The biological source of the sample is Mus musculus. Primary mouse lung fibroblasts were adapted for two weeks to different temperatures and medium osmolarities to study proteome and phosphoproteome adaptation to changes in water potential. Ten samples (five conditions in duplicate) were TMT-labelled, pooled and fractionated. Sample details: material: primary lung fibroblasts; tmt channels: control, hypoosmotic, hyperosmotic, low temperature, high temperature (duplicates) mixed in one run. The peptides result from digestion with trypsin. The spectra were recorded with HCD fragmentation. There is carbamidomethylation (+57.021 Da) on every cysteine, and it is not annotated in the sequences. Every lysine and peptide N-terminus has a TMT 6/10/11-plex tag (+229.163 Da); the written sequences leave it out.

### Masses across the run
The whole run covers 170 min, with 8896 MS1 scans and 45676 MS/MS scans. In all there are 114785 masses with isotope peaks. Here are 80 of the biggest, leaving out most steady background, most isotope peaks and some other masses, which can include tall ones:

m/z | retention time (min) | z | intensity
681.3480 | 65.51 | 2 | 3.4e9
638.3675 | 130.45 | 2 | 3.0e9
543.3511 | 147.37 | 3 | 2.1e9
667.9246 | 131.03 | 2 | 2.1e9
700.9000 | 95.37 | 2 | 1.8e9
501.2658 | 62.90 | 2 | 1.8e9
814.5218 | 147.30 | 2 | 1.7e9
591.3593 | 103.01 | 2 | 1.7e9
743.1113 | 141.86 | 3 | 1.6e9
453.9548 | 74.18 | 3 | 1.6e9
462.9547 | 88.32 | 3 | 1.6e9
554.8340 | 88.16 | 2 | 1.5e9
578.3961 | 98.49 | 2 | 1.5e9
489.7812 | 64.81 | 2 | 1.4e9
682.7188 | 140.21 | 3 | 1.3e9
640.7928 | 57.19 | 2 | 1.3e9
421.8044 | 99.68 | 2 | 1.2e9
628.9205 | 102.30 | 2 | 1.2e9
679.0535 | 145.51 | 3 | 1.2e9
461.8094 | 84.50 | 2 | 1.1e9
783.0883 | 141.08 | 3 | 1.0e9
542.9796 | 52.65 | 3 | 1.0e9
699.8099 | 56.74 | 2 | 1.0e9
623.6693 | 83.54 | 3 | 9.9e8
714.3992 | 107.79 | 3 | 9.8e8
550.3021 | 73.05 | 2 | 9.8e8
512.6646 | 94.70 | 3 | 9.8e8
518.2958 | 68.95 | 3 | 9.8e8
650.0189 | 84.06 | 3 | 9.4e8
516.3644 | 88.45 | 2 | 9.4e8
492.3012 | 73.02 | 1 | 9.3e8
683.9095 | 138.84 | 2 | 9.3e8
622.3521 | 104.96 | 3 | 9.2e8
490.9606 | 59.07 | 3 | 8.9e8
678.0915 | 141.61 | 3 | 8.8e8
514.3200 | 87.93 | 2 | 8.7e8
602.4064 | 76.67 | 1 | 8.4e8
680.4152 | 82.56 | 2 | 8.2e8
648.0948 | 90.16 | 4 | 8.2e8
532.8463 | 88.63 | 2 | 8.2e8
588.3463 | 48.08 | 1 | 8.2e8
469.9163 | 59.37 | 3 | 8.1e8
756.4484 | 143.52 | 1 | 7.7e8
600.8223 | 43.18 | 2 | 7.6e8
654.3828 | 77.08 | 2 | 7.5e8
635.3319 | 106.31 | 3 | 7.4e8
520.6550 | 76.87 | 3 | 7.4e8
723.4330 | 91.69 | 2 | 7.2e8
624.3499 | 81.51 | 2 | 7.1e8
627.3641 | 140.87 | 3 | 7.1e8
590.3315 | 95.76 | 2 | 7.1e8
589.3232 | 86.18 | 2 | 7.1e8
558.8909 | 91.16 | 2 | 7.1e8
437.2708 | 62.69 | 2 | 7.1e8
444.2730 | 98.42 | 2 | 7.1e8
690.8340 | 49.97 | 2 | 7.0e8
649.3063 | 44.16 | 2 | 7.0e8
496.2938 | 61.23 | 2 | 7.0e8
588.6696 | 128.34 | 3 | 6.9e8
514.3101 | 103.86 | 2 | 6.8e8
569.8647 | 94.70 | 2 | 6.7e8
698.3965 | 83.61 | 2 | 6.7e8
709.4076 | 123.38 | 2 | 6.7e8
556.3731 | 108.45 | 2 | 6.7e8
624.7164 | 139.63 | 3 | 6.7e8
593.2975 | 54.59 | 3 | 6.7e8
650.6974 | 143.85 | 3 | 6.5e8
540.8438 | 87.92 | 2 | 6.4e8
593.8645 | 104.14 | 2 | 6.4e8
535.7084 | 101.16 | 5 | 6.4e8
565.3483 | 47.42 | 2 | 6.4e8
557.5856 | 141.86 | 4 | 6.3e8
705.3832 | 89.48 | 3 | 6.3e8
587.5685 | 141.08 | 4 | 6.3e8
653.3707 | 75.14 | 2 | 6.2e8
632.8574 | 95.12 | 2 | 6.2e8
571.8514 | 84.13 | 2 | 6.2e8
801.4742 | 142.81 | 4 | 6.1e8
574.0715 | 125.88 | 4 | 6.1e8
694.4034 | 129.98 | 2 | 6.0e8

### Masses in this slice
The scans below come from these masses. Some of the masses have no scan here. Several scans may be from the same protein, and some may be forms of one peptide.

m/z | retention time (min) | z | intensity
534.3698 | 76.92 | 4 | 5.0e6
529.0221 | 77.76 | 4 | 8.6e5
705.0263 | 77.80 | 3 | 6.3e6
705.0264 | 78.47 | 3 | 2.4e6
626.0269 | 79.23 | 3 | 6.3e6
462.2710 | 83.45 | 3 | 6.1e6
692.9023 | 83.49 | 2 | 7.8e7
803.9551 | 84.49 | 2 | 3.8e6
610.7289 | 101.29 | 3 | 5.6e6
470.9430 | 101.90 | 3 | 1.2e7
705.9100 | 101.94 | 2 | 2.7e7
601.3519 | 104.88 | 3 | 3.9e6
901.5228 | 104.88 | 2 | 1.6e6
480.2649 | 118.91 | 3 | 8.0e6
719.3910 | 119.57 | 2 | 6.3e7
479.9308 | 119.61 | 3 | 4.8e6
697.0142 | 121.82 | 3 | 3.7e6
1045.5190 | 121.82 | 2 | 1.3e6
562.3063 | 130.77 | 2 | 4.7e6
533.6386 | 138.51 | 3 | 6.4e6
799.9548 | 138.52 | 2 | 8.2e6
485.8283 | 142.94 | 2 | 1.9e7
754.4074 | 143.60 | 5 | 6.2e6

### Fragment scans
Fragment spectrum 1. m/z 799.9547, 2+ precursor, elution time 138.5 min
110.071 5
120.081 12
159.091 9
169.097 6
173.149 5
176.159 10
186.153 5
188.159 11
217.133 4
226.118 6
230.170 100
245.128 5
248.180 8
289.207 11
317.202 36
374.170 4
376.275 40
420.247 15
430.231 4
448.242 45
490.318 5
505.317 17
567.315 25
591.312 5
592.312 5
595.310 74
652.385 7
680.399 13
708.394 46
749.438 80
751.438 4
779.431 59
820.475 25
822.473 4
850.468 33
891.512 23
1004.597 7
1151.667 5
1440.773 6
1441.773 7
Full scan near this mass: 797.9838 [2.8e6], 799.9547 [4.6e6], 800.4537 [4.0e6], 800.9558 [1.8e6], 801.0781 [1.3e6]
Ion assignments: 376.275 [y1] | 505.317 [y2] | 652.385 [y3] | 749.438 [y4] | 820.475 [y5] | 891.512 [y6] | 1004.597 [y7] | 1151.667 [y8] | 317.202 [b1] | 448.242 [b2] | 595.310 [b3] | 708.394 [b4] | 779.431 [b5] | 850.468 [b6] | 430.231 [b2-H2O] | 289.207 [a1] | 420.247 [a2] | 567.315 [a3] | 680.399 [a4] | 751.438 [a5] | 822.473 [a6] | 169.097 [internal-AP] | 217.133 [internal-PF-CO] | 245.128 [internal-PF] | 374.170 [internal-PFE] | 120.081 [immonium F] | 230.170 [tag ion]
Likeliest peptide: SMFIAAPFEK
Estimated confidence: 0.99
Alternatives: none
From: Plasminogen activator inhibitor 1 (Serpine1, P22777)

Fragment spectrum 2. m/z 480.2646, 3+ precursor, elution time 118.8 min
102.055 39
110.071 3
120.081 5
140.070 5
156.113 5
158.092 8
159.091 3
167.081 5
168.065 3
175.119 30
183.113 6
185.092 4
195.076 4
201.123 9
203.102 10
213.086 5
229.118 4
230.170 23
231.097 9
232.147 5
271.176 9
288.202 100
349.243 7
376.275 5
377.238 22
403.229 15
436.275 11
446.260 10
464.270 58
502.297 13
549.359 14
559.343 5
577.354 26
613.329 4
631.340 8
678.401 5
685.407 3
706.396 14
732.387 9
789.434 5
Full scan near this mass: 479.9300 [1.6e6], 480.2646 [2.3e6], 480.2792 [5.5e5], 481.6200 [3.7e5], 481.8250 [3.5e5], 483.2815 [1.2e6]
Ion assignments: 175.119 [y1] | 288.202 [y2] | 403.229 [y3] | 502.297 [y4] | 631.340 [y5] | 732.387 [y6] | 377.238 [b1] | 464.270 [b2] | 577.354 [b3] | 706.396 [b4] | 158.092 [y1-NH3] | 271.176 [y2-NH3] | 613.329 [y5-H2O] | 446.260 [b2-H2O] | 559.343 [b3-H2O] | 789.434 [b5-H2O] | 349.243 [a1] | 436.275 [a2] | 549.359 [a3] | 678.401 [a4] | 183.113 [internal-SL-H2O] | 201.123 [internal-SL] | 203.102 [internal-ET-CO] | 213.086 [internal-ET-H2O] | 229.118 [internal-EV] | 231.097 [internal-ET] | 102.055 [immonium E] | 120.081 [immonium F] | 230.170 [tag ion]
Likeliest peptide: FSLETEVDLR with an M+1 precursor
Estimated confidence: 0.99
Alternatives: none
From: Plasminogen activator inhibitor 1 (Serpine1, P22777)

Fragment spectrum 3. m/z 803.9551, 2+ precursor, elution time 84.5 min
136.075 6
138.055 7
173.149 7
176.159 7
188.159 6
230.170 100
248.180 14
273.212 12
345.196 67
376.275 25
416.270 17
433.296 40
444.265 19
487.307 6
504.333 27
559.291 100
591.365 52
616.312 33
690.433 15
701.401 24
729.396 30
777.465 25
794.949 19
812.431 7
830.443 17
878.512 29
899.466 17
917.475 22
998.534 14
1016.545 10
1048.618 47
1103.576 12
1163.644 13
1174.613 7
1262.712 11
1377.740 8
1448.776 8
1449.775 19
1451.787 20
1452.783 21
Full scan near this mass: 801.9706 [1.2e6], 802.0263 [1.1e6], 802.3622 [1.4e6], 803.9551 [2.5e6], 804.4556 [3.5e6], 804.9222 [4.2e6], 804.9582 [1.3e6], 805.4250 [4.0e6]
Ion assignments: 376.275 [y1] | 433.296 [y2] | 504.333 [y3] | 591.365 [y4] | 690.433 [y5] | 777.465 [y6] | 878.512 [y7] | 1048.618 [y9] | 1163.644 [y10] | 1262.712 [y11] | 345.196 [b1] | 444.265 [b2] | 559.291 [b3] | 616.312 [b4] | 729.396 [b5] | 830.443 [b6] | 917.475 [b7] | 1016.545 [b8] | 1103.576 [b9] | 1174.613 [b10] | 487.307 [y3-NH3] | 812.431 [b6-H2O] | 899.466 [b7-H2O] | 998.534 [b8-H2O] | 416.270 [a2] | 701.401 [a5] | 794.949 [precursor-H2O²⁺] | 230.170 [tag ion]
Likeliest peptide: DVDGLTSVSAGK
Estimated confidence: 0.99
Alternatives: none
From: C-1-tetrahydrofolate synthase, cytoplasmic (Mthfd1, Q922D8)

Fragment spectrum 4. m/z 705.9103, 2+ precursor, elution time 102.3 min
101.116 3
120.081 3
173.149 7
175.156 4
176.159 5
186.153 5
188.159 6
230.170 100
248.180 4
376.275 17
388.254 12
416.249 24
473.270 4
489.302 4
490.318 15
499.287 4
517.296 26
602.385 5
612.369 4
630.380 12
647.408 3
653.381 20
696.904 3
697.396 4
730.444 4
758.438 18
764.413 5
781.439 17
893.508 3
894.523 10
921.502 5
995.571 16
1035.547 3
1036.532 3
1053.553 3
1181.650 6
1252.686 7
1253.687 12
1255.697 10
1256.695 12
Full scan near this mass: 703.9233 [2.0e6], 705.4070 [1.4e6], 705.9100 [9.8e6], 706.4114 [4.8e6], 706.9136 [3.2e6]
Ion assignments: 376.275 [y1] | 490.318 [y2] | 653.381 [y3] | 781.439 [y4] | 894.523 [y5] | 995.571 [y6] | 416.249 [b1] | 517.296 [b2] | 630.380 [b3] | 758.438 [b4] | 921.502 [b5] | 1035.547 [b6] | 764.413 [y4-NH3] | 499.287 [b2-H2O] | 612.369 [b3-H2O] | 388.254 [a1] | 489.302 [a2] | 602.385 [a3] | 730.444 [a4] | 893.508 [a5] | 696.904 [precursor-H2O²⁺] | 697.396 [precursor-NH3²⁺] | 230.170 [tag ion]
Likeliest peptide: WTIQYNK
Estimated confidence: 0.99
Alternatives: none
From: C-1-tetrahydrofolate synthase, cytoplasmic (Mthfd1, Q922D8)

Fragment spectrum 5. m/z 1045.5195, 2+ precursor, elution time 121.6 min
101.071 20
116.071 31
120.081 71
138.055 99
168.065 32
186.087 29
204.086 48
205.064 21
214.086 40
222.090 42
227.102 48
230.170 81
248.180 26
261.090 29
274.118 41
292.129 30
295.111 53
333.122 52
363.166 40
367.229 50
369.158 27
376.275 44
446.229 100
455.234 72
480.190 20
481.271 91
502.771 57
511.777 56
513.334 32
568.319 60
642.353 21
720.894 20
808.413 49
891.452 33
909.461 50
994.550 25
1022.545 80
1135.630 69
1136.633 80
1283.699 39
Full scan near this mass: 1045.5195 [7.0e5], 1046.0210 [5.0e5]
Ion assignments: 116.071 [y1] | 367.229 [b1] | 481.271 [b2] | 808.413 [b5] | 909.461 [b6] | 1022.545 [b7] | 1135.630 [b8] | 568.319 [b8²⁺] | 227.102 [y2-H2O] | 891.452 [b6-H2O] | 994.550 [a7] | 101.071 [immonium Q] | 120.081 [immonium F] | 230.170 [tag ion] | 1136.633 [b8 isotope]
Likeliest peptide: HNPTETILFMGQVM(ox)EP with an M+1 precursor
Estimated confidence: 0.55
Alternatives: HNPTETILFM(ox)GQVMEP with an M+1 precursor - 0.35
From: Plasminogen activator inhibitor 1 (Serpine1, P22777)

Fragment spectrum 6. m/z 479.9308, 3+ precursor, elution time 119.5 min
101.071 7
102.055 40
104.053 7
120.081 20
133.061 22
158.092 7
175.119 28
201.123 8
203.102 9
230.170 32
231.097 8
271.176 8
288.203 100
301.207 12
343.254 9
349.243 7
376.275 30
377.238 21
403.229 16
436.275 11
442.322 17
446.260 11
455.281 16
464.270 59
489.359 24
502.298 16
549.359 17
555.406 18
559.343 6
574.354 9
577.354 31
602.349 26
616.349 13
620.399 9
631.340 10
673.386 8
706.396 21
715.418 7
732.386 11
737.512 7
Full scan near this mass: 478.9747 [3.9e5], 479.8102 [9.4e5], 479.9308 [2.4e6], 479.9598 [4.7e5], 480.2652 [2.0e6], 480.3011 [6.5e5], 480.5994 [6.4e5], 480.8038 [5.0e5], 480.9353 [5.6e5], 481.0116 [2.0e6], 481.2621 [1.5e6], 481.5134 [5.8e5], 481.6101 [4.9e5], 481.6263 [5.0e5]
Ion assignments: 175.119 [y1] | 288.203 [y2] | 403.229 [y3] | 502.298 [y4] | 631.340 [y5] | 732.386 [y6] | 377.238 [b1] | 464.270 [b2] | 577.354 [b3] | 706.396 [b4] | 158.092 [y1-NH3] | 271.176 [y2-NH3] | 446.260 [b2-H2O] | 559.343 [b3-H2O] | 349.243 [a1] | 436.275 [a2] | 549.359 [a3] | 201.123 [internal-SL] | 203.102 [internal-ET-CO] | 231.097 [internal-ET] | 102.055 [immonium E] | 120.081 [immonium F] | 230.170 [tag ion]
Likeliest peptide: FSLETEVDLR
Estimated confidence: 0.99
Alternatives: none
From: Plasminogen activator inhibitor 1 (Serpine1, P22777)

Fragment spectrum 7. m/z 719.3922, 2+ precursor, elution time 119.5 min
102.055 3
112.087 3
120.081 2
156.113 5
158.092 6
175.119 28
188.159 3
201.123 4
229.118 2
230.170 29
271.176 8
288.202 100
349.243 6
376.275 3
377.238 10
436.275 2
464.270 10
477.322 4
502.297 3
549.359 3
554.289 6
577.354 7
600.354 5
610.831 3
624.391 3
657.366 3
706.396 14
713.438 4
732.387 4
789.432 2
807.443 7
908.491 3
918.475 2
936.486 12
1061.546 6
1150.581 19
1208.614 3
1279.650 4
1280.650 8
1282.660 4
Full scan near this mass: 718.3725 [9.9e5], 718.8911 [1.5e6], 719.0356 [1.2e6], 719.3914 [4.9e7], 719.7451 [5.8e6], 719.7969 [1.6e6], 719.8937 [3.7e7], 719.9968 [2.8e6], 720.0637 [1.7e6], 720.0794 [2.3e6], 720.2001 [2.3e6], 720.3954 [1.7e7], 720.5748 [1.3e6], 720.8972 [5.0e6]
The same neutral mass as scan 6, at another charge and at about the same time. Shared peaks include scan 6's b1, b2, b3, b4, y1, y2, y4 and y6.
Ion assignments: 175.119 [y1] | 288.202 [y2] | 502.297 [y4] | 732.387 [y6] | 1061.546 [y9] | 377.238 [b1] | 464.270 [b2] | 577.354 [b3] | 706.396 [b4] | 807.443 [b5] | 936.486 [b6] | 1150.581 [b8] | 158.092 [y1-NH3] | 271.176 [y2-NH3] | 789.432 [b5-H2O] | 918.475 [b6-H2O] | 349.243 [a1] | 436.275 [a2] | 549.359 [a3] | 908.491 [a6] | 201.123 [internal-SL] | 229.118 [internal-EV] | 102.055 [immonium E] | 112.087 [immonium R-NH3] | 120.081 [immonium F] | 230.170 [tag ion]
Likeliest peptide: FSLETEVDLR
Estimated confidence: 0.99
Alternatives: none
From: Plasminogen activator inhibitor 1 (Serpine1, P22777)

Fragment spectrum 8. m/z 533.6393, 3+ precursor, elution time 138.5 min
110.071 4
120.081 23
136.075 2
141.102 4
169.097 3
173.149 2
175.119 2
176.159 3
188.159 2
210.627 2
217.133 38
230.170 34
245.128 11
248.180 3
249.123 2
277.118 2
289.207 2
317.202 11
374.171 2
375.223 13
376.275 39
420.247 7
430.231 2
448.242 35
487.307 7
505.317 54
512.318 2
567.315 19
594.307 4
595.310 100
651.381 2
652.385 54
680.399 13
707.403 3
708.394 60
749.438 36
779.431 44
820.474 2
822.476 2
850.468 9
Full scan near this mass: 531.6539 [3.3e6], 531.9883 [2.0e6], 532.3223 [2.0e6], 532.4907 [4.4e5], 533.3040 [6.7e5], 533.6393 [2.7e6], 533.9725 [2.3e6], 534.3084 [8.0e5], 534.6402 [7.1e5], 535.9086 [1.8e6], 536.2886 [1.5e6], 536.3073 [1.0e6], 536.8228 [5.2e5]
Same neutral mass as scan 1, in a different charge state and at about the same time. Shared peaks include scan 1's b4, b5, b6, y1, y2, y3, y4 and y5.
Ion assignments: 376.275 [y1] | 505.317 [y2] | 652.385 [y3] | 749.438 [y4] | 375.223 [y4²⁺] | 820.474 [y5] | 317.202 [b1] | 448.242 [b2] | 595.310 [b3] | 708.394 [b4] | 779.431 [b5] | 850.468 [b6] | 487.307 [y2-H2O] | 430.231 [b2-H2O] | 289.207 [a1] | 420.247 [a2] | 567.315 [a3] | 680.399 [a4] | 822.476 [a6] | 141.102 [internal-AP-CO] | 169.097 [internal-AP] | 217.133 [internal-PF-CO] | 245.128 [internal-PF] | 249.123 [internal-FE-CO] | 277.118 [internal-FE] | 374.171 [internal-PFE] | 120.081 [immonium F] | 230.170 [tag ion]
Likeliest peptide: SMFIAAPFEK
Estimated confidence: 0.99
Alternatives: none
From: Plasminogen activator inhibitor 1 (Serpine1, P22777)

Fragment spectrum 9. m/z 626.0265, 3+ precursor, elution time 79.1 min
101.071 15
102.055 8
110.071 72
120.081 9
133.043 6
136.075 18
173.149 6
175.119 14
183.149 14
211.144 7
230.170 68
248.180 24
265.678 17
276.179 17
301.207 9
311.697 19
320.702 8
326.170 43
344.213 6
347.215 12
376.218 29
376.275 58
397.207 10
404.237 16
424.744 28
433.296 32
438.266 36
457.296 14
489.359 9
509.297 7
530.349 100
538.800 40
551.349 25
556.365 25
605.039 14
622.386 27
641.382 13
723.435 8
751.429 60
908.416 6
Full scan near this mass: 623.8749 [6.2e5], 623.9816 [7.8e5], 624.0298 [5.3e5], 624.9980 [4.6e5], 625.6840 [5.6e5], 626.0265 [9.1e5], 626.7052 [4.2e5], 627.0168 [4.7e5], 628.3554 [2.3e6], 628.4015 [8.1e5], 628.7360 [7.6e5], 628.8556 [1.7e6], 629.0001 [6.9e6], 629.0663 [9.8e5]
Ion assignments: 376.275 [y1] | 433.296 [y2] | 530.349 [y3] | 265.678 [y3²⁺] | 301.207 [b1] | 438.266 [b2] | 551.349 [b3] | 276.179 [b3²⁺] | 622.386 [b4] | 311.697 [b4²⁺] | 751.429 [b5] | 376.218 [b5²⁺] | 424.744 [b6²⁺] | 538.800 [b8²⁺] | 641.382 [y4-NH3] | 723.435 [a5] | 183.149 [internal-PL-CO] | 211.144 [internal-PL] | 326.170 [internal-PLD] | 397.207 [internal-PLDA] | 101.071 [immonium Q] | 102.055 [immonium E] | 110.071 [immonium H] | 230.170 [tag ion]
Likeliest peptide: AHLAEPLDAAQPGK
Estimated confidence: 0.99
Alternatives: none
From: Cytoplasmic aconitate hydratase (Aco1, P28271)

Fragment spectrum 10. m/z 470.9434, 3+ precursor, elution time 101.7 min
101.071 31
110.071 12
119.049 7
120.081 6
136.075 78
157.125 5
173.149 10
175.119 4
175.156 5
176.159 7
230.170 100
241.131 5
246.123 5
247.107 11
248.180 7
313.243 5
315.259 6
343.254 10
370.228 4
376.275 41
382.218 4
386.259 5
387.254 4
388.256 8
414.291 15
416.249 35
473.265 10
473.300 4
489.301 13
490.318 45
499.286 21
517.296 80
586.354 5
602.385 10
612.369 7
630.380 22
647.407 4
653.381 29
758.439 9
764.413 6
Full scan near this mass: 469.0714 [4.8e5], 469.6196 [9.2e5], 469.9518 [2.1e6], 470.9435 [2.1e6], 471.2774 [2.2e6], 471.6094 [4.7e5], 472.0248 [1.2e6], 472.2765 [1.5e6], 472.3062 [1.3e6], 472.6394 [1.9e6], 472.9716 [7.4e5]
The same neutral mass as scan 4, in a different charge state. Shared peaks include that scan's b1, b2, b3, b4, y1, y2 and y3.
Ion assignments: 376.275 [y1] | 490.318 [y2] | 653.381 [y3] | 416.249 [b1] | 517.296 [b2] | 630.380 [b3] | 758.439 [b4] | 764.413 [y4-NH3] | 499.286 [b2-H2O] | 612.369 [b3-H2O] | 388.256 [a1] | 489.301 [a2] | 602.385 [a3] | 101.071 [immonium Q] | 136.075 [immonium Y] | 230.170 [tag ion]
Likeliest peptide: WTIQYNK
Estimated confidence: 0.99
Alternatives: none
From: C-1-tetrahydrofolate synthase, cytoplasmic (Mthfd1, Q922D8)

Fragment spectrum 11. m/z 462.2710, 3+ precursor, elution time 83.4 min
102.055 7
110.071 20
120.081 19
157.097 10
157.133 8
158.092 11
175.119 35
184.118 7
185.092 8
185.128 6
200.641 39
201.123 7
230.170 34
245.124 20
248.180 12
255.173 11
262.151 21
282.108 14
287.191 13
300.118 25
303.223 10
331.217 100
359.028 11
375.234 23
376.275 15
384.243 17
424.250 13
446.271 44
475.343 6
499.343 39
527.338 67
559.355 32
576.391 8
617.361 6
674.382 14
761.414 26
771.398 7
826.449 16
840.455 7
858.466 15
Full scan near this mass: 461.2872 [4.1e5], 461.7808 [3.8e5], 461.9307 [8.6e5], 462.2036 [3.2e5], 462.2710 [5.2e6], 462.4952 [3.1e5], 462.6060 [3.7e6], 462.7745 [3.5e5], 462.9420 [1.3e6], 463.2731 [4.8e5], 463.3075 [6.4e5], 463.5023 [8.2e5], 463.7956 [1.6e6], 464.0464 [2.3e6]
Ion assignments: 175.119 [y1] | 262.151 [y2] | 375.234 [y3] | 446.271 [y4] | 559.355 [y5] | 674.382 [y6] | 761.414 [y7] | 858.466 [y8] | 331.217 [b1] | 527.338 [b3] | 826.449 [b6] | 158.092 [y1-NH3] | 245.124 [y2-NH3] | 840.455 [y8-H2O] | 303.223 [a1] | 499.343 [a3] | 157.097 [internal-PS-CO] | 157.133 [internal-IA-CO] | 185.092 [internal-PS] | 185.128 [internal-IA] | 201.123 [internal-IS] | 282.108 [internal-PSD-H2O] | 300.118 [internal-PSD] | 230.170 [tag ion]
Likeliest peptide: TPVPSDIAISR
Estimated confidence: 0.99
Alternatives: none
From: C-1-tetrahydrofolate synthase, cytoplasmic (Mthfd1, Q922D8)

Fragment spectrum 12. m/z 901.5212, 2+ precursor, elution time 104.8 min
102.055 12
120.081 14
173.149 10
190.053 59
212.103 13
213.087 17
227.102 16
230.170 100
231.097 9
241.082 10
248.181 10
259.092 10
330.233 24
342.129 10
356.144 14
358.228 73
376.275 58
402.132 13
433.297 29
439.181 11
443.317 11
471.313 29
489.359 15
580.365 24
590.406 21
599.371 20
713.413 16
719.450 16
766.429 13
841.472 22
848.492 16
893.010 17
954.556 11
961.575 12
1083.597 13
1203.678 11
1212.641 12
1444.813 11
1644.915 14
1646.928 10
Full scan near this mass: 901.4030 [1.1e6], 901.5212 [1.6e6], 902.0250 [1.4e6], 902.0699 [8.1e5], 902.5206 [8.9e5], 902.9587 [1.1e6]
Ion assignments: 376.275 [y1] | 489.359 [y2] | 590.406 [y3] | 719.450 [y4] | 848.492 [y5] | 961.575 [y6] | 1203.678 [y8] | 1444.813 [y10] | 358.228 [b1] | 471.313 [b2] | 599.371 [b3] | 713.413 [b4] | 841.472 [b5] | 954.556 [b6] | 1083.597 [b7] | 1212.641 [b8] | 330.233 [a1] | 443.317 [a2] | 893.010 [precursor-NH3²⁺] | 213.087 [internal-ET-H2O] | 231.097 [internal-ET] | 241.082 [internal-EE-H2O] | 259.092 [internal-EE] | 102.055 [immonium E] | 230.170 [tag ion]
Likeliest peptide: QIQNQLEETLK
Estimated confidence: 0.99
Alternatives: none
From: BAR/IMD domain-containing adapter protein 2 (Baiap2, Q8BKX1)

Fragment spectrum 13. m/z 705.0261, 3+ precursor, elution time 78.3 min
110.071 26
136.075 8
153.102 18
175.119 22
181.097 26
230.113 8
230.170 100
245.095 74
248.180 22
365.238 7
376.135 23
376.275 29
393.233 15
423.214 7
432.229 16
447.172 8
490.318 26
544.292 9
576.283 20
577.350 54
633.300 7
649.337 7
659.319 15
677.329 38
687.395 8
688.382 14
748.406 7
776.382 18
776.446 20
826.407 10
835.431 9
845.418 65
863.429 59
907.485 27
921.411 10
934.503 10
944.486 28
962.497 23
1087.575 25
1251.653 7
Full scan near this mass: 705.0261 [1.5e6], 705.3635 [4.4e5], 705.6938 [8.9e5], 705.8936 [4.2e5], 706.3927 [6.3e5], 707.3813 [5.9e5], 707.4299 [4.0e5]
Ion assignments: 376.275 [y1] | 490.318 [y2] | 577.350 [y3] | 776.446 [y5] | 907.485 [y6] | 432.229 [b2] | 576.283 [b4] | 677.329 [b5] | 863.429 [b7] | 962.497 [b8] | 687.395 [y4-H2O] | 688.382 [y4-NH3] | 1087.575 [y8-CH4SO] | 659.319 [b5-H2O] | 845.418 [b7-H2O] | 944.486 [b8-H2O] | 649.337 [a5] | 835.431 [a7] | 934.503 [a8] | 245.095 [internal-PM(ox)] | 376.135 [internal-PM(ox)M] | 447.172 [internal-PM(ox)MA] | 230.170 [tag ion]
Likeliest peptide: SDGSTVSVPM(ox)MAQSNK
Estimated confidence: 0.95
Alternatives: none
From: Plasminogen activator inhibitor 1 (Serpine1, P22777)

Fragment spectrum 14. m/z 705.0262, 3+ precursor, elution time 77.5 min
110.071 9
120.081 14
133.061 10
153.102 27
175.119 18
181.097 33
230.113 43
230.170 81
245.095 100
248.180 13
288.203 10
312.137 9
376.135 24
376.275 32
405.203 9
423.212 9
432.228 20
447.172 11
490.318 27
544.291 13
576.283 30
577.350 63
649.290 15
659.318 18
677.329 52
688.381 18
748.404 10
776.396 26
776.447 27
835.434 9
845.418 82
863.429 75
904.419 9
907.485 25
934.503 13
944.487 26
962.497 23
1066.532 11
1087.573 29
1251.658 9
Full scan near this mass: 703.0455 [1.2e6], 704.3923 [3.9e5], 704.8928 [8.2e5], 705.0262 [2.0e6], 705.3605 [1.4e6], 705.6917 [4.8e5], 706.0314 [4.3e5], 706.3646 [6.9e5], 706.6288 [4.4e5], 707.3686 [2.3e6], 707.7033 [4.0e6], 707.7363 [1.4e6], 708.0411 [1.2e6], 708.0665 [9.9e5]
Same precursor as scan 13. Recurring here: scan 13's b5, b7, b8, y1, y2, y3, y5 and y6.
Ion assignments: 376.275 [y1] | 490.318 [y2] | 577.350 [y3] | 776.447 [y5] | 907.485 [y6] | 432.228 [b2] | 576.283 [b4] | 677.329 [b5] | 776.396 [b6] | 863.429 [b7] | 962.497 [b8] | 688.381 [y4-NH3] | 1087.573 [y8-CH4SO] | 659.318 [b5-H2O] | 845.418 [b7-H2O] | 944.487 [b8-H2O] | 748.404 [a6] | 835.434 [a7] | 934.503 [a8] | 245.095 [internal-PM(ox)] | 376.135 [internal-PM(ox)M] | 447.172 [internal-PM(ox)MA] | 230.170 [tag ion]
Likeliest peptide: SDGSTVSVPM(ox)MAQSNK
Estimated confidence: 0.95
Alternatives: none
From: Plasminogen activator inhibitor 1 (Serpine1, P22777)

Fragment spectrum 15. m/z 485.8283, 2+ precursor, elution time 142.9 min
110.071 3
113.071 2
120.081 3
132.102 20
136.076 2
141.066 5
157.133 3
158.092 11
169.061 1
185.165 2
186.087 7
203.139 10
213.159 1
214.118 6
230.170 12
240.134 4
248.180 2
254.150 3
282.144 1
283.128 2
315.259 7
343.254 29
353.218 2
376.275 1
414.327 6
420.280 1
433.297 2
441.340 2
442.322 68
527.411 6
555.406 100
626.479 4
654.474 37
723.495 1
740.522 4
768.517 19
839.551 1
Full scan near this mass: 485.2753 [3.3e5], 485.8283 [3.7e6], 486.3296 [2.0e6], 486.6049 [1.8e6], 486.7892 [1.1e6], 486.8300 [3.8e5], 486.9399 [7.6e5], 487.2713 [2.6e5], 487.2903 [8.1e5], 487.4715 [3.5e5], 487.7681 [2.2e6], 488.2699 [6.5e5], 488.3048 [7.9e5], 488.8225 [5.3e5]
Ion assignments: 132.102 [y1] | 203.139 [y2] | 343.254 [b1] | 442.322 [b2] | 555.406 [b3] | 654.474 [b4] | 768.517 [b5] | 839.551 [b6] | 315.259 [a1] | 414.327 [a2] | 527.411 [a3] | 626.479 [a4] | 740.522 [a5] | 158.092 [internal-NA-CO] | 185.165 [internal-VL-CO] | 186.087 [internal-NA] | 213.159 [internal-VL] | 214.118 [internal-VN] | 230.170 [tag ion]
Likeliest peptide: LVLVNAL
Estimated confidence: 0.80
Alternatives: LVLVNAI - 0.20
From: Plasminogen activator inhibitor 1 (Serpine1, P22777) (or a close relative)

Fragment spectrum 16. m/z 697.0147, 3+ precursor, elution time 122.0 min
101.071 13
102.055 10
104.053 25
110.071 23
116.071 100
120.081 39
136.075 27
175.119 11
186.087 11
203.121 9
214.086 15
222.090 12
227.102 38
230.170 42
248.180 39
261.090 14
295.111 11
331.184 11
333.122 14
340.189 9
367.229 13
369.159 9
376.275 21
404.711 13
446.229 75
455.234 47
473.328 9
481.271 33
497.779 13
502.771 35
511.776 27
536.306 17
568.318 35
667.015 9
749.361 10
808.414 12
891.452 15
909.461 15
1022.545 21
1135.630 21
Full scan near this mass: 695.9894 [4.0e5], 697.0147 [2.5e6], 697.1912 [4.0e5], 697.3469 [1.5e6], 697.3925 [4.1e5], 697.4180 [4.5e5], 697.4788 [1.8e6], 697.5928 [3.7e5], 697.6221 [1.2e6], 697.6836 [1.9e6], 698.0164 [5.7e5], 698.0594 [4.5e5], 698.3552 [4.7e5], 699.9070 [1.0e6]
Ion assignments: 116.071 [y1] | 367.229 [b1] | 481.271 [b2] | 340.189 [b4²⁺] | 808.414 [b5] | 404.711 [b5²⁺] | 909.461 [b6] | 455.234 [b6²⁺] | 1022.545 [b7] | 511.776 [b7²⁺] | 1135.630 [b8] | 568.318 [b8²⁺] | 227.102 [y2-H2O] | 331.184 [b4-H2O²⁺] | 891.452 [b6-H2O] | 446.229 [b6-H2O²⁺] | 502.771 [b7-H2O²⁺] | 186.087 [internal-GQ] | 261.090 [internal-ME] | 295.111 [internal-FM(ox)] | 333.122 [internal-M(ox)GQ] | 101.071 [immonium Q] | 102.055 [immonium E] | 104.053 [immonium M] | 110.071 [immonium H] | 120.081 [immonium F] | 230.170 [tag ion]
Likeliest peptide: HNPTETILFM(ox)GQVMEP
Estimated confidence: 0.65
Alternatives: HNPTETILFMGQVM(ox)EP - 0.35
From: Plasminogen activator inhibitor 1 (Serpine1, P22777)

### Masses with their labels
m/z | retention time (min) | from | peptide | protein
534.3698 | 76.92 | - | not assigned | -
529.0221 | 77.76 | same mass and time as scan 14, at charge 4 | SDGSTVSVPM(ox)MAQSNK | Serpine1
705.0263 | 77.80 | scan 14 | SDGSTVSVPM(ox)MAQSNK | Serpine1
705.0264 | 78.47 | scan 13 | SDGSTVSVPM(ox)MAQSNK | Serpine1
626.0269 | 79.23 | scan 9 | AHLAEPLDAAQPGK | Aco1
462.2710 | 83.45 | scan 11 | TPVPSDIAISR | Mthfd1
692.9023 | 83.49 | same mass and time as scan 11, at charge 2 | TPVPSDIAISR | Mthfd1
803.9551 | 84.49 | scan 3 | DVDGLTSVSAGK | Mthfd1
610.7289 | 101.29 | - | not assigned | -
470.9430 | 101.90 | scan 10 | WTIQYNK | Mthfd1
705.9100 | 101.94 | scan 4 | WTIQYNK | Mthfd1
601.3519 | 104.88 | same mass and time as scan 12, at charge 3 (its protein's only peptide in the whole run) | QIQNQLEETLK | Baiap2 (rests on one peptide)
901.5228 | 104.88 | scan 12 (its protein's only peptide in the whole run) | QIQNQLEETLK | Baiap2 (rests on one peptide)
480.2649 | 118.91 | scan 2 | FSLETEVDLR with an M+1 precursor | Serpine1
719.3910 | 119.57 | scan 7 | FSLETEVDLR | Serpine1
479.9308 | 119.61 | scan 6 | FSLETEVDLR | Serpine1
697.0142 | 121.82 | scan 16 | HNPTETILFM(ox)GQVMEP (site uncertain) | Serpine1
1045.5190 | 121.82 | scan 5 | HNPTETILFMGQVM(ox)EP with an M+1 precursor (site uncertain) | Serpine1
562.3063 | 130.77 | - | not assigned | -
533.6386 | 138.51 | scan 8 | SMFIAAPFEK | Serpine1
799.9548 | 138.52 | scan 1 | SMFIAAPFEK | Serpine1
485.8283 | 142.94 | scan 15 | LVLVNAL (I or L uncertain) | Serpine1 (or a close relative)
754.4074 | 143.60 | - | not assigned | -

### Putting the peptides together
- Scans 1, 2, 5, 6, 7, 8, 13, 14, 15 and 16: 5 peptides of Plasminogen activator inhibitor 1 (Serpine1, P22777). These scans cover residues 186-192, 215-230, 257-266, 301-310 and 387-402 of its 402 residues. 1 of the peptides could also come from a close relative.
- Scans 3, 4, 10 and 11: 3 peptides of C-1-tetrahydrofolate synthase, cytoplasmic (Mthfd1, Q922D8). These scans cover residues 123-134, 303-309 and 314-324 of its 935 residues.